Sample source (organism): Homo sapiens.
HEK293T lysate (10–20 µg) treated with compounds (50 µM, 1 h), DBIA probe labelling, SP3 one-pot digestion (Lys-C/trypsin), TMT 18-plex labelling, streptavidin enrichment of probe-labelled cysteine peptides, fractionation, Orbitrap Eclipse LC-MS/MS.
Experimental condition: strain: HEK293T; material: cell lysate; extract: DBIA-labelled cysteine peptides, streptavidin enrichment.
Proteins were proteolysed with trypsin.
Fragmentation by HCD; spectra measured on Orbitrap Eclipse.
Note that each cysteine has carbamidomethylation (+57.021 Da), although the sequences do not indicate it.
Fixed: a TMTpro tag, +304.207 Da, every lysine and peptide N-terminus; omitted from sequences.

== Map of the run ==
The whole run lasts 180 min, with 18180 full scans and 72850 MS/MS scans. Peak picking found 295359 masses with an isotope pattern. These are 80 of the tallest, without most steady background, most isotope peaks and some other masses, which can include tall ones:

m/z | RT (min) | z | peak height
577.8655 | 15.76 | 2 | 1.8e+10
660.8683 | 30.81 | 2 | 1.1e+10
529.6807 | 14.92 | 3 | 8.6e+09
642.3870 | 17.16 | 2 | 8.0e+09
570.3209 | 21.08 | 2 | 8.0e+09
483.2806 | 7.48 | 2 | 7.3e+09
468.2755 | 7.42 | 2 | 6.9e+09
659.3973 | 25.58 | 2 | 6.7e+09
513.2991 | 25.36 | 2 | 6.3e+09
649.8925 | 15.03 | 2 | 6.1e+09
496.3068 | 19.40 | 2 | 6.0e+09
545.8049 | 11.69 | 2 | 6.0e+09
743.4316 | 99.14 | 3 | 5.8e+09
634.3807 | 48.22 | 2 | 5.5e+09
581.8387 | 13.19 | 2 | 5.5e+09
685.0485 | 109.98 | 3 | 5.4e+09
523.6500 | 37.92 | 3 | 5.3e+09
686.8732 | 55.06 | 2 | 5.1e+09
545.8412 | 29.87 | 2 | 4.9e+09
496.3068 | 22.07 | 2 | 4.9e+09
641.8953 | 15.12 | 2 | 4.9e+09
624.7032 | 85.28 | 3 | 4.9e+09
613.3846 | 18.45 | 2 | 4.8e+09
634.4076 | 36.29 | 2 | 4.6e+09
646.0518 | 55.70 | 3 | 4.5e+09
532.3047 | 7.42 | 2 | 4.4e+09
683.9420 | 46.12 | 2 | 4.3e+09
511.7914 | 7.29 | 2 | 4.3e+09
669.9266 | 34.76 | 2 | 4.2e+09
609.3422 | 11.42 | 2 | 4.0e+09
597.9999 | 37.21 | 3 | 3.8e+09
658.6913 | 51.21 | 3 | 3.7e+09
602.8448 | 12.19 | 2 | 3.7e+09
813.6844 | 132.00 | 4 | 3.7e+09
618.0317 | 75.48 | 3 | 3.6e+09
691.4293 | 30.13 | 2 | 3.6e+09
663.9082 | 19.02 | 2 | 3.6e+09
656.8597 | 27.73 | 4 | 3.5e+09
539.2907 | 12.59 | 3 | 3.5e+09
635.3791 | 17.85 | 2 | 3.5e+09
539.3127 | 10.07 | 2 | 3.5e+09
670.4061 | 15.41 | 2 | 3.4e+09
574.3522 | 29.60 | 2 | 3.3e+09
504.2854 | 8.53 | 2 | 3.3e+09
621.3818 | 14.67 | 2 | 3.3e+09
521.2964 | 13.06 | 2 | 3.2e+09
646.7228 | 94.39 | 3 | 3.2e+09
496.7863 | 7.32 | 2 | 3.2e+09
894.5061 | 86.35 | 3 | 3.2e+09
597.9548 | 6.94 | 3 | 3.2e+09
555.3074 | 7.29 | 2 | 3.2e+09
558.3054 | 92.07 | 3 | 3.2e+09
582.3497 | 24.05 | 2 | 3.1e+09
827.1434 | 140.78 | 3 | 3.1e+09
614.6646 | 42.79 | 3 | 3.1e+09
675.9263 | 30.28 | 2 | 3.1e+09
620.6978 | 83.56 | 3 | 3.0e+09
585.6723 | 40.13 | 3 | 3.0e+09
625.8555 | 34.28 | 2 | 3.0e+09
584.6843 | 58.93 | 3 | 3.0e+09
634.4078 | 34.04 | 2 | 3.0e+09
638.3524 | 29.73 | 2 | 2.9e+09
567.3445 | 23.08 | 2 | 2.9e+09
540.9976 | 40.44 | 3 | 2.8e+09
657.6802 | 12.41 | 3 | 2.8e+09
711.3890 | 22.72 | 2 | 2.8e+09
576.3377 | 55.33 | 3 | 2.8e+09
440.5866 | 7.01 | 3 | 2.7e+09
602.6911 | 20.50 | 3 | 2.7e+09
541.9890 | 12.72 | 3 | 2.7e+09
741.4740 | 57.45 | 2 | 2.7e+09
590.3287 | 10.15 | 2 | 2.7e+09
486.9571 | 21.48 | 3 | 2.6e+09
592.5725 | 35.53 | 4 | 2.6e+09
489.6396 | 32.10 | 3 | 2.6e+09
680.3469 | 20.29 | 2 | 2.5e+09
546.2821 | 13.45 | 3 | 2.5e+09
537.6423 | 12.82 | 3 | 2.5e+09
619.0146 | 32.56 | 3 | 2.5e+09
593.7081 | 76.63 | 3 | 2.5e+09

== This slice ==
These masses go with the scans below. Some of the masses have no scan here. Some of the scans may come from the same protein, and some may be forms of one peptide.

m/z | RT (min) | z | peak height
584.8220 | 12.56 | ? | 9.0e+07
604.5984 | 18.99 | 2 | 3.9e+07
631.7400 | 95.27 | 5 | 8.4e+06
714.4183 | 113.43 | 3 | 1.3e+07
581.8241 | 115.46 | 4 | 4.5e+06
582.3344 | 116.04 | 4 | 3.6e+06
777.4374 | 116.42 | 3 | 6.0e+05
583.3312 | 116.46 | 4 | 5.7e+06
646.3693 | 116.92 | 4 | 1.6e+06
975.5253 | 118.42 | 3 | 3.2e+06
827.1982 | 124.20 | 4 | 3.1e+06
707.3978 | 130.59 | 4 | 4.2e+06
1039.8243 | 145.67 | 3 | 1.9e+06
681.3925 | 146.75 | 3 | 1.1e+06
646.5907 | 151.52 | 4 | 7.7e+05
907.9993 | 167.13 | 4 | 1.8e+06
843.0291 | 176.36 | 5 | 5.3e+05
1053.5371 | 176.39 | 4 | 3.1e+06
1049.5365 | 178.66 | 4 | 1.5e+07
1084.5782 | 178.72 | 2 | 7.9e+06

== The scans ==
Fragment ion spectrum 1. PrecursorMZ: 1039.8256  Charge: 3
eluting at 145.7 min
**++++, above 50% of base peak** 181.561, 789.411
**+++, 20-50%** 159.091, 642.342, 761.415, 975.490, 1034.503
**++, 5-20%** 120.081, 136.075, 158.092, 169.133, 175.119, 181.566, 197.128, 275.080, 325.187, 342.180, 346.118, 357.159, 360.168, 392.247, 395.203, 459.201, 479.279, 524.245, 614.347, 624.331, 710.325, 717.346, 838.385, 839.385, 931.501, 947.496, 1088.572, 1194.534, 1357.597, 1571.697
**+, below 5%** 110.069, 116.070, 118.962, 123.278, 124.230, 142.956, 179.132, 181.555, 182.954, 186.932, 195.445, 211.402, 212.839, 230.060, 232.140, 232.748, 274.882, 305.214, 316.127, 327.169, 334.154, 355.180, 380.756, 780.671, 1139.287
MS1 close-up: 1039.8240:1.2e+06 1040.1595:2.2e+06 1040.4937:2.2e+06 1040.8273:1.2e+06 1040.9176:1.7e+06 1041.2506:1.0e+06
ID: SSYFWLCNALDVYCPVQWEYGR
Probability: 0.99
Peak identities:
y1	175.119
y2	232.140
y3	395.203
y4	524.245
y5	710.325
y6	838.385
y8	1034.503
y9	1194.534
y10	1357.597
y12	1571.697
b1	392.247
b2	479.279
b3	642.342
b4	789.411
b5	975.490
b6	1088.572
y1-NH3	158.092
b3-H2O	624.331
a3	614.347
a4	761.415
a5	947.496
internal PV-CO	169.133
internal PV	197.128
internal CN	275.080
internal WE	316.127
internal PVQ	325.187
internal FW	334.154
internal CNA	346.118
internal CPV	357.159
internal LCNA	459.201
immonium F	120.081
immonium Y	136.075
immonium W	159.091
intact tag	305.214

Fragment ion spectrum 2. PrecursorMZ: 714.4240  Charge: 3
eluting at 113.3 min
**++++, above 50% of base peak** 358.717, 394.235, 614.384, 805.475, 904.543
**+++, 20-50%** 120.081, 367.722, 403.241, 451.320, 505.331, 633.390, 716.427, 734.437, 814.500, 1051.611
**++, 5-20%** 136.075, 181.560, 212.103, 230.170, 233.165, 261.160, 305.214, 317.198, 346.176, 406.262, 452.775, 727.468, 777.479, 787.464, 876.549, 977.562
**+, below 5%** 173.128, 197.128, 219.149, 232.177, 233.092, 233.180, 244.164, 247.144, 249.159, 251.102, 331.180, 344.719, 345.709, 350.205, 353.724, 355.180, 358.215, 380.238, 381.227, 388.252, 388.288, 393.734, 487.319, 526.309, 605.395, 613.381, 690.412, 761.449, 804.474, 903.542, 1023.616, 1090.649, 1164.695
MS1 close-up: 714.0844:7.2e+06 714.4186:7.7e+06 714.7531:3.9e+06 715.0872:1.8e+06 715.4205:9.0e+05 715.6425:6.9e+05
ID: TVQTAVFLYSLYK
Probability: 0.99
Peak identities:
y1	451.320
y2	614.384
y3	727.468
y4	814.500
y5	977.562
y6	1090.649
b1	406.262
b2	505.331
b3	633.390
b4	734.437
b5	805.475
b6	904.543
b7	1051.611
b8	1164.695
b2-H2O	487.319
b4-H2O	716.427
b5-H2O	787.464
a3	605.395
a5	777.479
a6	876.549
a7	1023.616
internal VF-CO	219.149
internal YS-H2O	233.092
internal FL-CO	233.165
internal VF	247.144
internal YS	251.102
internal FL	261.160
immonium F	120.081
immonium Y	136.075
intact tag	305.214

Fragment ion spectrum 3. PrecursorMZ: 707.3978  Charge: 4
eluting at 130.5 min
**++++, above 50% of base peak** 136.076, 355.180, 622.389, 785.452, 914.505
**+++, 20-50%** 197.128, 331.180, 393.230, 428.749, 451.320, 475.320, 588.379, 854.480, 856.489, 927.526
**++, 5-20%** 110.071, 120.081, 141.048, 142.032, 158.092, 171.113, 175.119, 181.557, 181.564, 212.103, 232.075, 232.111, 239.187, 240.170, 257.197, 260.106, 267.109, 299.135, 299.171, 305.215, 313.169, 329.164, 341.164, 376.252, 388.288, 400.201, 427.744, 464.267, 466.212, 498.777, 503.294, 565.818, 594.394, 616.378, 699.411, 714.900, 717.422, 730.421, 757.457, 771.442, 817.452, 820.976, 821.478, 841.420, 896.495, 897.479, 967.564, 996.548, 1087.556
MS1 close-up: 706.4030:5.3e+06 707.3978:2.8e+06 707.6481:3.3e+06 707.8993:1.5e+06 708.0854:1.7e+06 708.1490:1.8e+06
ID: AVFYAACVVLGLQYLHEHK
Probability: 0.99
Peak identities:
y1	451.320
y2	588.379
y3	717.422
y4	854.480
y4^2	427.744
y5	967.564
y6^2	565.818
y9^2	714.900
y10^2	771.442
y11^2	820.976
b1	376.252
b2	475.320
b3	622.389
b4	785.452
b5	856.489
b6	927.526
b7	1087.556
y3-H2O	699.411
a3	594.394
a4	757.457
internal LG	171.113
internal AC	232.075
internal CV-CO	232.111
internal CV	260.106
internal HE	267.109
internal GLQ	299.171
immonium H	110.071
immonium F	120.081
immonium Y	136.076
intact tag	305.215
y11^2 M+1	821.478

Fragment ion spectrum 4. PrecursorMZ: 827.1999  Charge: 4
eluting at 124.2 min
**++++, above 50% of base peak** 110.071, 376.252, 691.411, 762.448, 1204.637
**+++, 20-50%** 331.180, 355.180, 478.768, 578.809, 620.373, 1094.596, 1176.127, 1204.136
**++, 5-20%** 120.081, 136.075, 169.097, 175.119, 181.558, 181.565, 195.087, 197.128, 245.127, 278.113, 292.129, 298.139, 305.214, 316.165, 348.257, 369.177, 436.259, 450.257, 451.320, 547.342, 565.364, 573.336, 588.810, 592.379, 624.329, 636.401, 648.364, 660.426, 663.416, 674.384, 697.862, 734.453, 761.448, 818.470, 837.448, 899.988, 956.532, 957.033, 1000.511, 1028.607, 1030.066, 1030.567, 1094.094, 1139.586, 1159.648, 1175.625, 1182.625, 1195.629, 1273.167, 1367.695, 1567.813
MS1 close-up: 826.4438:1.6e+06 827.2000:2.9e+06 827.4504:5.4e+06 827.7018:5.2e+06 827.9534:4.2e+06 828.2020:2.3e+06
ID: APFAAHGYGAFLTLSILDRYYTPTISR
Probability: 0.99
Peak identities:
y1	175.119
y5	573.336
y6	674.384
y7	837.448
y8	1000.511
y9^2	578.809
y15^2	899.988
y17^2	1030.066
y19^2	1094.094
y20^2	1175.625
y21^2	1204.136
b1	376.252
b3	620.373
b4	691.411
b5	762.448
b6^2	450.257
b7	956.532
b7^2	478.768
b9^2	588.810
b10^2	624.329
b11^2	697.862
y2-NH3	245.127
y9-NH3	1139.586
y11-NH3	1367.695
y13-NH3	1567.813
y21-NH3^2	1195.629
a1	348.257
a3	592.379
a4	663.416
a5	734.453
internal HG	195.087
internal GYG	278.113
internal YGA	292.129
internal PFA	316.165
immonium H	110.071
immonium F	120.081
immonium Y	136.075
intact tag	305.214
y17^2 M+1	1030.567
y19^2 M+1	1094.596
y21^2 M+1	1204.637

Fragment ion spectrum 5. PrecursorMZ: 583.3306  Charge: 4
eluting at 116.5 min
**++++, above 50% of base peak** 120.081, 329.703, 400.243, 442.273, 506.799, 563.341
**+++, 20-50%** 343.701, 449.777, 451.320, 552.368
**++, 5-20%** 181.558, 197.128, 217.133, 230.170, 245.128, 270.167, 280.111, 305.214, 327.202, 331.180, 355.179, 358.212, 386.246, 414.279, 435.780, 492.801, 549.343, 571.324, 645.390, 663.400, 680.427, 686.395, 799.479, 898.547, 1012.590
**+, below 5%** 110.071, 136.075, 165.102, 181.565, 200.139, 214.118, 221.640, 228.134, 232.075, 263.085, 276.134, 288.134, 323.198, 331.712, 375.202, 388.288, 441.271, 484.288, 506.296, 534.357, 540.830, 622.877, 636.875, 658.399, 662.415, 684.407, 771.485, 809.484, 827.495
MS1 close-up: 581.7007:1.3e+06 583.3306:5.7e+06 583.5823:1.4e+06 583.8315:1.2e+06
ID: HPFLVNLFACFQTK
Probability: 0.99
Peak identities:
y1	451.320
y2	552.368
y3	680.427
y4	827.495
b1	442.273
b1^2	221.640
b2^2	270.167
b3	686.395
b3^2	343.701
b4	799.479
b4^2	400.243
b5	898.547
b5^2	449.777
b6	1012.590
b6^2	506.799
b7^2	563.341
b8^2	636.875
y2-H2O	534.357
y3-H2O	662.415
y3-NH3	663.400
y3-H2O^2	331.712
y4-H2O	809.484
a1	414.279
a3	658.399
a4	771.485
internal NL-CO	200.139
internal VN	214.118
internal PF-CO	217.133
internal NL	228.134
internal AC	232.075
internal PF	245.128
internal FQ	276.134
internal LVN	327.202
internal PFL	358.212
internal NLF	375.202
internal PFLVN	571.324
internal PFLVNL	684.407
immonium H	110.071
immonium F	120.081
intact tag	305.214

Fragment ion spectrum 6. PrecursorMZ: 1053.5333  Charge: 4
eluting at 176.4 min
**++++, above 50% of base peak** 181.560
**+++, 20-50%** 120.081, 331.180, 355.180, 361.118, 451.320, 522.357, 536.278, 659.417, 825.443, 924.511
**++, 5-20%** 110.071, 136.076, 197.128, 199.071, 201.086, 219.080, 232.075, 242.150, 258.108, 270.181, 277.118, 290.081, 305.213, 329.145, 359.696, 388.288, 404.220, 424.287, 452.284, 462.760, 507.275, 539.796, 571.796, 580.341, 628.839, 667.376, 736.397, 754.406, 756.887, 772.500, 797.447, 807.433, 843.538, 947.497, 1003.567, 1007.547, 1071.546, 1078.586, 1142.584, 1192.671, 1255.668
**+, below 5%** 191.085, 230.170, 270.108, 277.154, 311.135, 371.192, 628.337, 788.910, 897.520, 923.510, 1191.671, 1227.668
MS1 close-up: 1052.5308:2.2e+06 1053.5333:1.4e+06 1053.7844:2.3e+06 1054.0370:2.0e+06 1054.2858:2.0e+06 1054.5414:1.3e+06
ID: FQSSAVM[Oxidation]ALQEACEAYLVGLFEDTNLCAIHAK
Probability: 0.90
Peak identities:
y1	451.320
y2	522.357
y3	659.417
y4	772.500
y5	843.538
y6	1003.567
b1	452.284
b2	580.341
b3	667.376
b4	754.406
b5	825.443
b6	924.511
b7	1071.546
b8	1142.584
b9	1255.668
b4-H2O	736.397
b5-H2O	807.433
b7-CH4SO	1007.547
b8-CH4SO	1078.586
b9-CH4SO	1191.671
a1	424.287
a5	797.447
a9	1227.668
internal M[Oxidation]A-CO	191.085
internal EA	201.086
internal M[Oxidation]A	219.080
internal AC	232.075
internal LQ	242.150
internal QE	258.108
internal LVG	270.181
internal FE	277.118
internal YL	277.154
internal CE	290.081
internal QEA-H2O	311.135
internal QEA	329.145
internal EAC	361.118
internal LQE	371.192
immonium H	110.071
immonium F	120.081
immonium Y	136.076
intact tag	305.213
b9-CH4SO M+1	1192.671

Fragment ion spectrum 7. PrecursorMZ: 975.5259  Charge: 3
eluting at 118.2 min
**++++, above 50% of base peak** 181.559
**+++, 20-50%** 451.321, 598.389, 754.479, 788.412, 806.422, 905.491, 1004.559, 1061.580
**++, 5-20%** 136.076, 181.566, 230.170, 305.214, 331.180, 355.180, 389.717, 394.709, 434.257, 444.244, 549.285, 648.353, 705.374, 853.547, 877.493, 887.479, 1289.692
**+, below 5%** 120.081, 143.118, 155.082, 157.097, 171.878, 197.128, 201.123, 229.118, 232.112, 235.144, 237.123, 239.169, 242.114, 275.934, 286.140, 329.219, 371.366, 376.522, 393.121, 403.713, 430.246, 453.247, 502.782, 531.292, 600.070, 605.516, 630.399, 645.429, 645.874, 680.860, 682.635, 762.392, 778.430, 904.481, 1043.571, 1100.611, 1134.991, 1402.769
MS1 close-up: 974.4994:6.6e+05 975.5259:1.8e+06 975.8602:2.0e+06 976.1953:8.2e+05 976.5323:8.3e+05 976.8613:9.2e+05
ID: EDVGTVVGIDLGTTYSCVGVFK
Probability: 0.99
Peak identities:
y1	451.321
y2	598.389
y4	754.479
y5	853.547
y7	1100.611
b1	434.257
b2	549.285
b3	648.353
b4	705.374
b5	806.422
b6	905.491
b7	1004.559
b8	1061.580
b10	1289.692
b11	1402.769
b5-H2O	788.412
b6-H2O	887.479
b8-H2O	1043.571
a5	778.430
a6	877.493
internal VG	157.097
internal TV	201.123
internal ID	229.118
internal GID	286.140
immonium F	120.081
immonium Y	136.076
intact tag	305.214

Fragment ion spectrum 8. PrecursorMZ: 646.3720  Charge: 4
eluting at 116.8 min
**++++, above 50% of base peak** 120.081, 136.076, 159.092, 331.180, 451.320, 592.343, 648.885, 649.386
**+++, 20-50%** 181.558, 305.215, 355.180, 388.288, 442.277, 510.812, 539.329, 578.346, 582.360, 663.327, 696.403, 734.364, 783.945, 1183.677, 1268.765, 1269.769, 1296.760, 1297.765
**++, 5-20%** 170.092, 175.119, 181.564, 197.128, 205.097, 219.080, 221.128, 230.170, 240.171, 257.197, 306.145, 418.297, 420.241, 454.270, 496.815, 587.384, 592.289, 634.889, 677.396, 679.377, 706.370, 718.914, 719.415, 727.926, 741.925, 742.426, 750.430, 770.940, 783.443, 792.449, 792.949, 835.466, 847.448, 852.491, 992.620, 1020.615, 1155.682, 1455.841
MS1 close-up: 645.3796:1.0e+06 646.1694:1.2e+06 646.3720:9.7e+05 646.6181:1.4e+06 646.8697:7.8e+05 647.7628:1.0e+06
ID: RPVYSLYIWTFGVNMK
Probability: 0.90
Peak identities:
y1	451.320
y2	582.360
y3	696.403
y5	852.491
b5^2	454.270
b6	1020.615
b6^2	510.812
b7	1183.677
b7^2	592.343
b8	1296.760
b8^2	648.885
b9^2	741.925
b10^2	792.449
y3-NH3	679.377
y5-NH3	835.466
b10-H2O^2	783.443
a6	992.620
a7	1155.682
a8	1268.765
internal PV	197.128
internal FG	205.097
internal TFG	306.145
immonium F	120.081
immonium Y	136.076
immonium W	159.092
intact tag	305.215
b8^2 M+1	649.386
b9^2 M+1	742.426
b10-H2O^2 M+1	783.945
b10^2 M+1	792.949
a8 M+1	1269.769
b8 M+1	1297.765

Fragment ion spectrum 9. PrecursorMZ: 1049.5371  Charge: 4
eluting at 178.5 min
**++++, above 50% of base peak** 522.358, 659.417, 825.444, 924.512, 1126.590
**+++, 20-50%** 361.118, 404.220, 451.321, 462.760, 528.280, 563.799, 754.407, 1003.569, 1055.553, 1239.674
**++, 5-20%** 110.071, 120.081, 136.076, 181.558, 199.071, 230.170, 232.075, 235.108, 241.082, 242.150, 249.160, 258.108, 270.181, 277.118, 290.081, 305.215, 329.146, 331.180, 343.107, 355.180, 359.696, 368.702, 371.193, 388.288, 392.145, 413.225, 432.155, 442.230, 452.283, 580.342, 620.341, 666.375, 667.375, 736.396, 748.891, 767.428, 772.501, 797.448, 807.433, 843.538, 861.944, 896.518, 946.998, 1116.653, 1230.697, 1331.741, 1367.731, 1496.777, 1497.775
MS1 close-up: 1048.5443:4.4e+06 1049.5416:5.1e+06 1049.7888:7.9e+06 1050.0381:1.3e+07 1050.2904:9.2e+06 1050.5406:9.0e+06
Compared with scan 6, the neutral mass is about 15.98 Da lighter. Recurring here: that scan's b5, b6, y1, y2, y3, y4, y5 and y6. Moved by the same mass: that scan's b7 to 1055.553, b8 to 1126.590, b9 to 1239.674.
ID: FQSSAVMALQEACEAYLVGLFEDTNLCAIHAK
Probability: 0.99
Peak identities:
y1	451.321
y2	522.358
y3	659.417
y4	772.501
y5	843.538
y6	1003.569
y7	1116.653
y8	1230.697
y9	1331.741
y9^2	666.375
y12^2	861.944
y14^2	946.998
b1	452.283
b2	580.342
b3	667.375
b4	754.407
b5	825.444
b6	924.512
b7	1055.553
b8	1126.590
b9	1239.674
b10	1367.731
b11	1496.777
b4-H2O	736.396
b5-H2O	807.433
a5	797.448
a6	896.518
internal AC	232.075
internal AY	235.108
internal LQ	242.150
internal QE	258.108
internal LVG	270.181
internal FE	277.118
internal CE	290.081
internal QEA	329.146
internal EAC-H2O	343.107
internal EAC	361.118
internal LQE	371.193
internal FED	392.145
internal ACEA	432.155
internal ALQE	442.230
immonium H	110.071
immonium F	120.081
immonium Y	136.076
intact tag	305.215
b11 M+1	1497.775

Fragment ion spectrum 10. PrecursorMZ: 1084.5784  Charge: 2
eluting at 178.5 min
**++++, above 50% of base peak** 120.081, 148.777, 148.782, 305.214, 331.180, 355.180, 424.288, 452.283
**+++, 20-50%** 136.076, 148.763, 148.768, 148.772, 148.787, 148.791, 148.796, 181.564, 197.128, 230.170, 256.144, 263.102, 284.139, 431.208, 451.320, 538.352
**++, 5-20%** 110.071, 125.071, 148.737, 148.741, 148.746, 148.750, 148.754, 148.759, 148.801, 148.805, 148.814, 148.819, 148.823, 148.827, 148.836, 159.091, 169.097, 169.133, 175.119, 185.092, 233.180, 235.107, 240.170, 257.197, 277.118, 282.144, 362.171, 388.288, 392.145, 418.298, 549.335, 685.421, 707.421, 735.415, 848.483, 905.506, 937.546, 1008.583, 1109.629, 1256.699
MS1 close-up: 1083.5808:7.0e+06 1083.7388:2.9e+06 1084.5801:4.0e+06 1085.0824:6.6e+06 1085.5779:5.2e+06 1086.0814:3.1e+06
ID: FPWFFSFGYFSK
Probability: 0.99
Peak identities:
y1	451.320
y2	538.352
y3	685.421
y4	848.483
y5	905.506
b1	452.283
b2	549.335
b3	735.415
a1	424.288
a3	707.421
internal PWF	431.208
immonium F	120.081
immonium Y	136.076
immonium W	159.091
intact tag	305.214

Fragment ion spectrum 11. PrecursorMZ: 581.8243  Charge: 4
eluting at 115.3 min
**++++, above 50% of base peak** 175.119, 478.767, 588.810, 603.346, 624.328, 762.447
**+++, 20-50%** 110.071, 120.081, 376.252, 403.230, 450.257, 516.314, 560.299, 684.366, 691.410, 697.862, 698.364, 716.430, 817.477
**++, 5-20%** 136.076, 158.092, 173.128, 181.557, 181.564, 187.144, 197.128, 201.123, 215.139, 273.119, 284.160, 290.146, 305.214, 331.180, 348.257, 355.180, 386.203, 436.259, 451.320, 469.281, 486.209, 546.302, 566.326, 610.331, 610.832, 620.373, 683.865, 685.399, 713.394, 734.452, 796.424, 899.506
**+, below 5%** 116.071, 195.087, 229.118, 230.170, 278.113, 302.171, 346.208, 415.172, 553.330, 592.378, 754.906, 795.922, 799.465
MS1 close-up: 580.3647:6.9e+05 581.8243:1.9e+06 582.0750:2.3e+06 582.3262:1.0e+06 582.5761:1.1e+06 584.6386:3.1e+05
Relative to scan 4, the neutral mass is about 981.50 Da lighter. The peaks in common include scan 4's b4, b5, b6^2, b7^2, b9^2, b10^2, b11^2 and y1. Shifted by that mass, divided by the ion's charge: that scan's y21^2 to 713.394 (y13^2 here).
ID: APFAAHGYGAFLTLSILDR
Probability: 0.99
Peak identities:
y1	175.119
y2	290.146
y3	403.230
y4	516.314
y5	603.346
y6	716.430
y7	817.477
y13^2	713.394
b1	376.252
b3	620.373
b4	691.410
b5	762.447
b6	899.506
b6^2	450.257
b7^2	478.767
b8^2	560.299
b9^2	588.810
b10^2	624.328
b11^2	697.862
y1-NH3	158.092
y2-NH3	273.119
y3-NH3	386.203
y7-H2O	799.465
y10-NH3^2	566.326
b13-H2O^2	795.922
a1	348.257
a3	592.378
a5	734.452
internal LS-CO	173.128
internal LT-CO	187.144
internal HG	195.087
internal LT-H2O	197.128
internal LS	201.123
internal LT	215.139
internal LD	229.118
internal GYG	278.113
internal TLS-H2O	284.160
internal TLS	302.171
internal HGYG	415.172
immonium H	110.071
immonium F	120.081
immonium Y	136.076
intact tag	305.214
b11^2 M+1	698.364

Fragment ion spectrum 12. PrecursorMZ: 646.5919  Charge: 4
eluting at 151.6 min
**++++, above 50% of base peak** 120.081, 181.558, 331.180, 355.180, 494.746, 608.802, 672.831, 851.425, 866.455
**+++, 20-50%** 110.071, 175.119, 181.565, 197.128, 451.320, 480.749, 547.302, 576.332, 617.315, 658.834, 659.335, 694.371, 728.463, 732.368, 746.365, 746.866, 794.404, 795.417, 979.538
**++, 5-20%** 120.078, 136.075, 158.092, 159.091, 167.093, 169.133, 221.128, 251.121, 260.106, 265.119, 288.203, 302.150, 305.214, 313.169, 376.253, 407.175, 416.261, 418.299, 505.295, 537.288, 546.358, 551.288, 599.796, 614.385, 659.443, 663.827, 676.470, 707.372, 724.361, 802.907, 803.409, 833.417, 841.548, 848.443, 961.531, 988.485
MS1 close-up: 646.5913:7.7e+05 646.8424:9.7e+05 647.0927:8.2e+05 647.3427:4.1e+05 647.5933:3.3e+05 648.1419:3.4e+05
ID: AEAMSGHIDQFLIATFMQLR
Probability: 0.99
Peak identities:
y1	175.119
y2	288.203
y3	416.261
y4	547.302
y5	694.371
y6	795.417
y7	866.455
y8	979.538
b1	376.253
b2	505.295
b3	576.332
b4	707.372
b5	794.404
b6	851.425
b7	988.485
b7^2	494.746
b8^2	551.288
b9^2	608.802
b10^2	672.831
b11^2	746.365
b12^2	802.907
y1-NH3	158.092
y7-H2O	848.443
y8-H2O	961.531
b6-H2O	833.417
b9-H2O^2	599.796
b10-H2O^2	663.827
internal MQ	260.106
internal FMQ	407.175
immonium H	110.071
immonium F	120.081
intact tag	305.214
b11^2 M+1	746.866

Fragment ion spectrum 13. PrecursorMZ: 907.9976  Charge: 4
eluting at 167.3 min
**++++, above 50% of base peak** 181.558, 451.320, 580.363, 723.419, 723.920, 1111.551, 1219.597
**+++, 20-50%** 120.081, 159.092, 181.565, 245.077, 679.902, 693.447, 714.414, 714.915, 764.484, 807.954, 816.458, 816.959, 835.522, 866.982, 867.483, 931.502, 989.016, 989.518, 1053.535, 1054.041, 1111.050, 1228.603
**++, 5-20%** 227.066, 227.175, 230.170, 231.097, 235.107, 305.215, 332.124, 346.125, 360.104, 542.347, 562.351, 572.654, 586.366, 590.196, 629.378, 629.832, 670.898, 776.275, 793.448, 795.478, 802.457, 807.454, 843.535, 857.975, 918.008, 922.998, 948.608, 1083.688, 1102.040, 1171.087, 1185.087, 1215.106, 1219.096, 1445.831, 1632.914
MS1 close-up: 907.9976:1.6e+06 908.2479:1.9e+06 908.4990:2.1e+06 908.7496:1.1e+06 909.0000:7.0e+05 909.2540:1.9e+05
ID: ERPALLVSSTSWTEDEDFSILLAALEK
Probability: 0.99
Peak identities:
y1	451.320
y2	580.363
y3	693.447
y4	764.484
y5	835.522
y6	948.608
b7	1083.688
b7^2	542.347
b9^2	629.378
b10^2	679.902
b11	1445.831
b11^2	723.419
b12^2	816.458
b13^2	866.982
b14^2	931.502
b15^2	989.016
b16^2	1053.535
b17^2	1111.050
y2-H2O	562.351
b10-H2O^2	670.898
b11-H2O^2	714.414
b12-H2O^2	807.454
b13-H2O^2	857.975
b14-NH3^2	922.998
b17-H2O^2	1102.040
b19-H2O^2	1219.096
b19-NH3^2	1219.597
internal ED-H2O	227.066
internal LL	227.175
internal TE	231.097
internal FS	235.107
internal ED	245.077
internal TED	346.125
internal DED	360.104
immonium F	120.081
immonium W	159.092
intact tag	305.215
b11^2 M+1	723.920
b12^2 M+1	816.959
b13^2 M+1	867.483
b15^2 M+1	989.518
b16^2 M+1	1054.041
b17^2 M+1	1111.551

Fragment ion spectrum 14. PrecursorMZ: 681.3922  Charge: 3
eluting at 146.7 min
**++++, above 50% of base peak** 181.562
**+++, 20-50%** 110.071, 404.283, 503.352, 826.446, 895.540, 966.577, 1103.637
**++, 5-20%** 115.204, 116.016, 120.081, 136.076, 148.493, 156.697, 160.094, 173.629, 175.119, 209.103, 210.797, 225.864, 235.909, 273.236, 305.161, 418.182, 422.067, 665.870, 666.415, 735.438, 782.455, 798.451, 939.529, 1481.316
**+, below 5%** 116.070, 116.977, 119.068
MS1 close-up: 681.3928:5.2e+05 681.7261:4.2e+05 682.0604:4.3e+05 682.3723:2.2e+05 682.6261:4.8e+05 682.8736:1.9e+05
ID: VVYCIHALSLFLFR
Probability: 0.99
Peak identities:
y1	175.119
y6	782.455
y7	895.540
y8	966.577
y9	1103.637
b1	404.283
b2	503.352
b3	666.415
b4	826.446
b5	939.529
y2-NH3	305.161
a4	798.451
internal HA	209.103
immonium H	110.071
immonium F	120.081
immonium Y	136.076

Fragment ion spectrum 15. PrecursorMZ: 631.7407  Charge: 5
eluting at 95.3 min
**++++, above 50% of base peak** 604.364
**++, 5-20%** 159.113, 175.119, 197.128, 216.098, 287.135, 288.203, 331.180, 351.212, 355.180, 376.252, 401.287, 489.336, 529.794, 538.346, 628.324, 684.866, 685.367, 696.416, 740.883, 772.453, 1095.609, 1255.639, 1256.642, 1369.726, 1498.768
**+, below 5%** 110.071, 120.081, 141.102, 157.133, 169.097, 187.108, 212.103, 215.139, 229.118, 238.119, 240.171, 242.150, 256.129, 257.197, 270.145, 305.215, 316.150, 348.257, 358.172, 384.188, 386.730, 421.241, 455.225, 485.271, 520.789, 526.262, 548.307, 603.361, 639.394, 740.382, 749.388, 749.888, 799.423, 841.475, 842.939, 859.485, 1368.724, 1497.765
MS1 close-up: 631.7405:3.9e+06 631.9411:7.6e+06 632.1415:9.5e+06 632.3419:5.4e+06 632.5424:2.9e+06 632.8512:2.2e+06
ID: WMEACLKEELPSPVELEESLR with an M+1 precursor
Probability: 0.40
Competing matches: EADFKDLETQPHMQEFRLGVR, probability 0.15
Different peptides fit this precursor.
Peak identities for the leading candidate:
y1	175.119
y2	288.203
y11	1255.639
y11^2	628.324
y12	1368.724
y12^2	684.866
y13	1497.765
y13^2	749.388
y13-H2O^2	740.382
y12^2 M+1	685.367
y13-H2O^2 M+1	740.883
y13^2 M+1	749.888
y11 M+1	1256.642
y12 M+1	1369.726
y13 M+1	1498.768

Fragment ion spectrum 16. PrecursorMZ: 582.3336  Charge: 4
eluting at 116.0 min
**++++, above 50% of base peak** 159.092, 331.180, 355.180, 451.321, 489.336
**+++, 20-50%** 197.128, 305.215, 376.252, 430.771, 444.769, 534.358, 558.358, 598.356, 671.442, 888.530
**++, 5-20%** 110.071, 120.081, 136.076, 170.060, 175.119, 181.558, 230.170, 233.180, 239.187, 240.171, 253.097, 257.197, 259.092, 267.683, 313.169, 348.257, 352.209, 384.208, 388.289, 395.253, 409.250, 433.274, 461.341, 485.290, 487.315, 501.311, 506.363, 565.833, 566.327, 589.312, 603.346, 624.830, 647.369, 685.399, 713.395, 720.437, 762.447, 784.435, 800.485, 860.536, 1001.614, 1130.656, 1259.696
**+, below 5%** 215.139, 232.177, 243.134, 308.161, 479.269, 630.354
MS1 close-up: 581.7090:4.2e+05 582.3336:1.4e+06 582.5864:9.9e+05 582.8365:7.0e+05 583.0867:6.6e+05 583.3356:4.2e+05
ID: unknown

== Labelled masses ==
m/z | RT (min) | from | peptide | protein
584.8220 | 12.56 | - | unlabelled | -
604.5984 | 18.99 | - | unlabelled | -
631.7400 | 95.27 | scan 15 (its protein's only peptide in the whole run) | WMEACLKEELPSPVELEESLR with an M+1 precursor (only a guess) | IQGAP3, if the peptide is right (rests on one peptide)
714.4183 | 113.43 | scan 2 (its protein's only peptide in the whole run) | TVQTAVFLYSLYK | CHD4 (rests on one peptide)
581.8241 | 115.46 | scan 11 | APFAAHGYGAFLTLSILDR | PSMB2
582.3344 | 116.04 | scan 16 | unlabelled | -
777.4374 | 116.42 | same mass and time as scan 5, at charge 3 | HPFLVNLFACFQTK | PKN2
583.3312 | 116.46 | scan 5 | HPFLVNLFACFQTK | PKN2
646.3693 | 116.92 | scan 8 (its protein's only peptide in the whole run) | RPVYSLYIWTFGVNMK | PISD (rests on one peptide)
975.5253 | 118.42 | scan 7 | EDVGTVVGIDLGTTYSCVGVFK | HSPA5
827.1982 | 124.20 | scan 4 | APFAAHGYGAFLTLSILDRYYTPTISR | PSMB2
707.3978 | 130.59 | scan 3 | AVFYAACVVLGLQYLHEHK | PKN2
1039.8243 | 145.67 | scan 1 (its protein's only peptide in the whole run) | SSYFWLCNALDVYCPVQWEYGR | QARS1 (rests on one peptide)
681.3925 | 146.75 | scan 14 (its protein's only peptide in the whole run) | VVYCIHALSLFLFR | IQGAP3 (rests on one peptide)
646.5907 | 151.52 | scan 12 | AEAMSGHIDQFLIATFMQLR | CKAP5
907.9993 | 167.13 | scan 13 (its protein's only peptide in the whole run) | ERPALLVSSTSWTEDEDFSILLAALEK | ALG1 (rests on one peptide)
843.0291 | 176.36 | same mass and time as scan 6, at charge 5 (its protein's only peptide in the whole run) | FQSSAVM[Oxidation]ALQEACEAYLVGLFEDTNLCAIHAK | H3C1 (rests on one peptide)
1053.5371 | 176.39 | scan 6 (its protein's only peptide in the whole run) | FQSSAVM[Oxidation]ALQEACEAYLVGLFEDTNLCAIHAK | H3C1 (rests on one peptide)
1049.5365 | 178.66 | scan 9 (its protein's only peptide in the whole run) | FQSSAVMALQEACEAYLVGLFEDTNLCAIHAK | H3C1 (rests on one peptide)
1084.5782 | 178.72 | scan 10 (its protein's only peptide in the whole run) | FPWFFSFGYFSK | SCCPDH (rests on one peptide)

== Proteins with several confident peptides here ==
- Scans 3 and 5: 2 peptides of Serine/threonine-protein kinase N2 (PKN2, Q16513). These scans cover residues 717-730 and 759-777 of its 984 residues.
- Scans 4 and 11: 2 peptides of Proteasome subunit beta type-2 (PSMB2, P49721). These scans cover residues 127-153 of its 201 residues.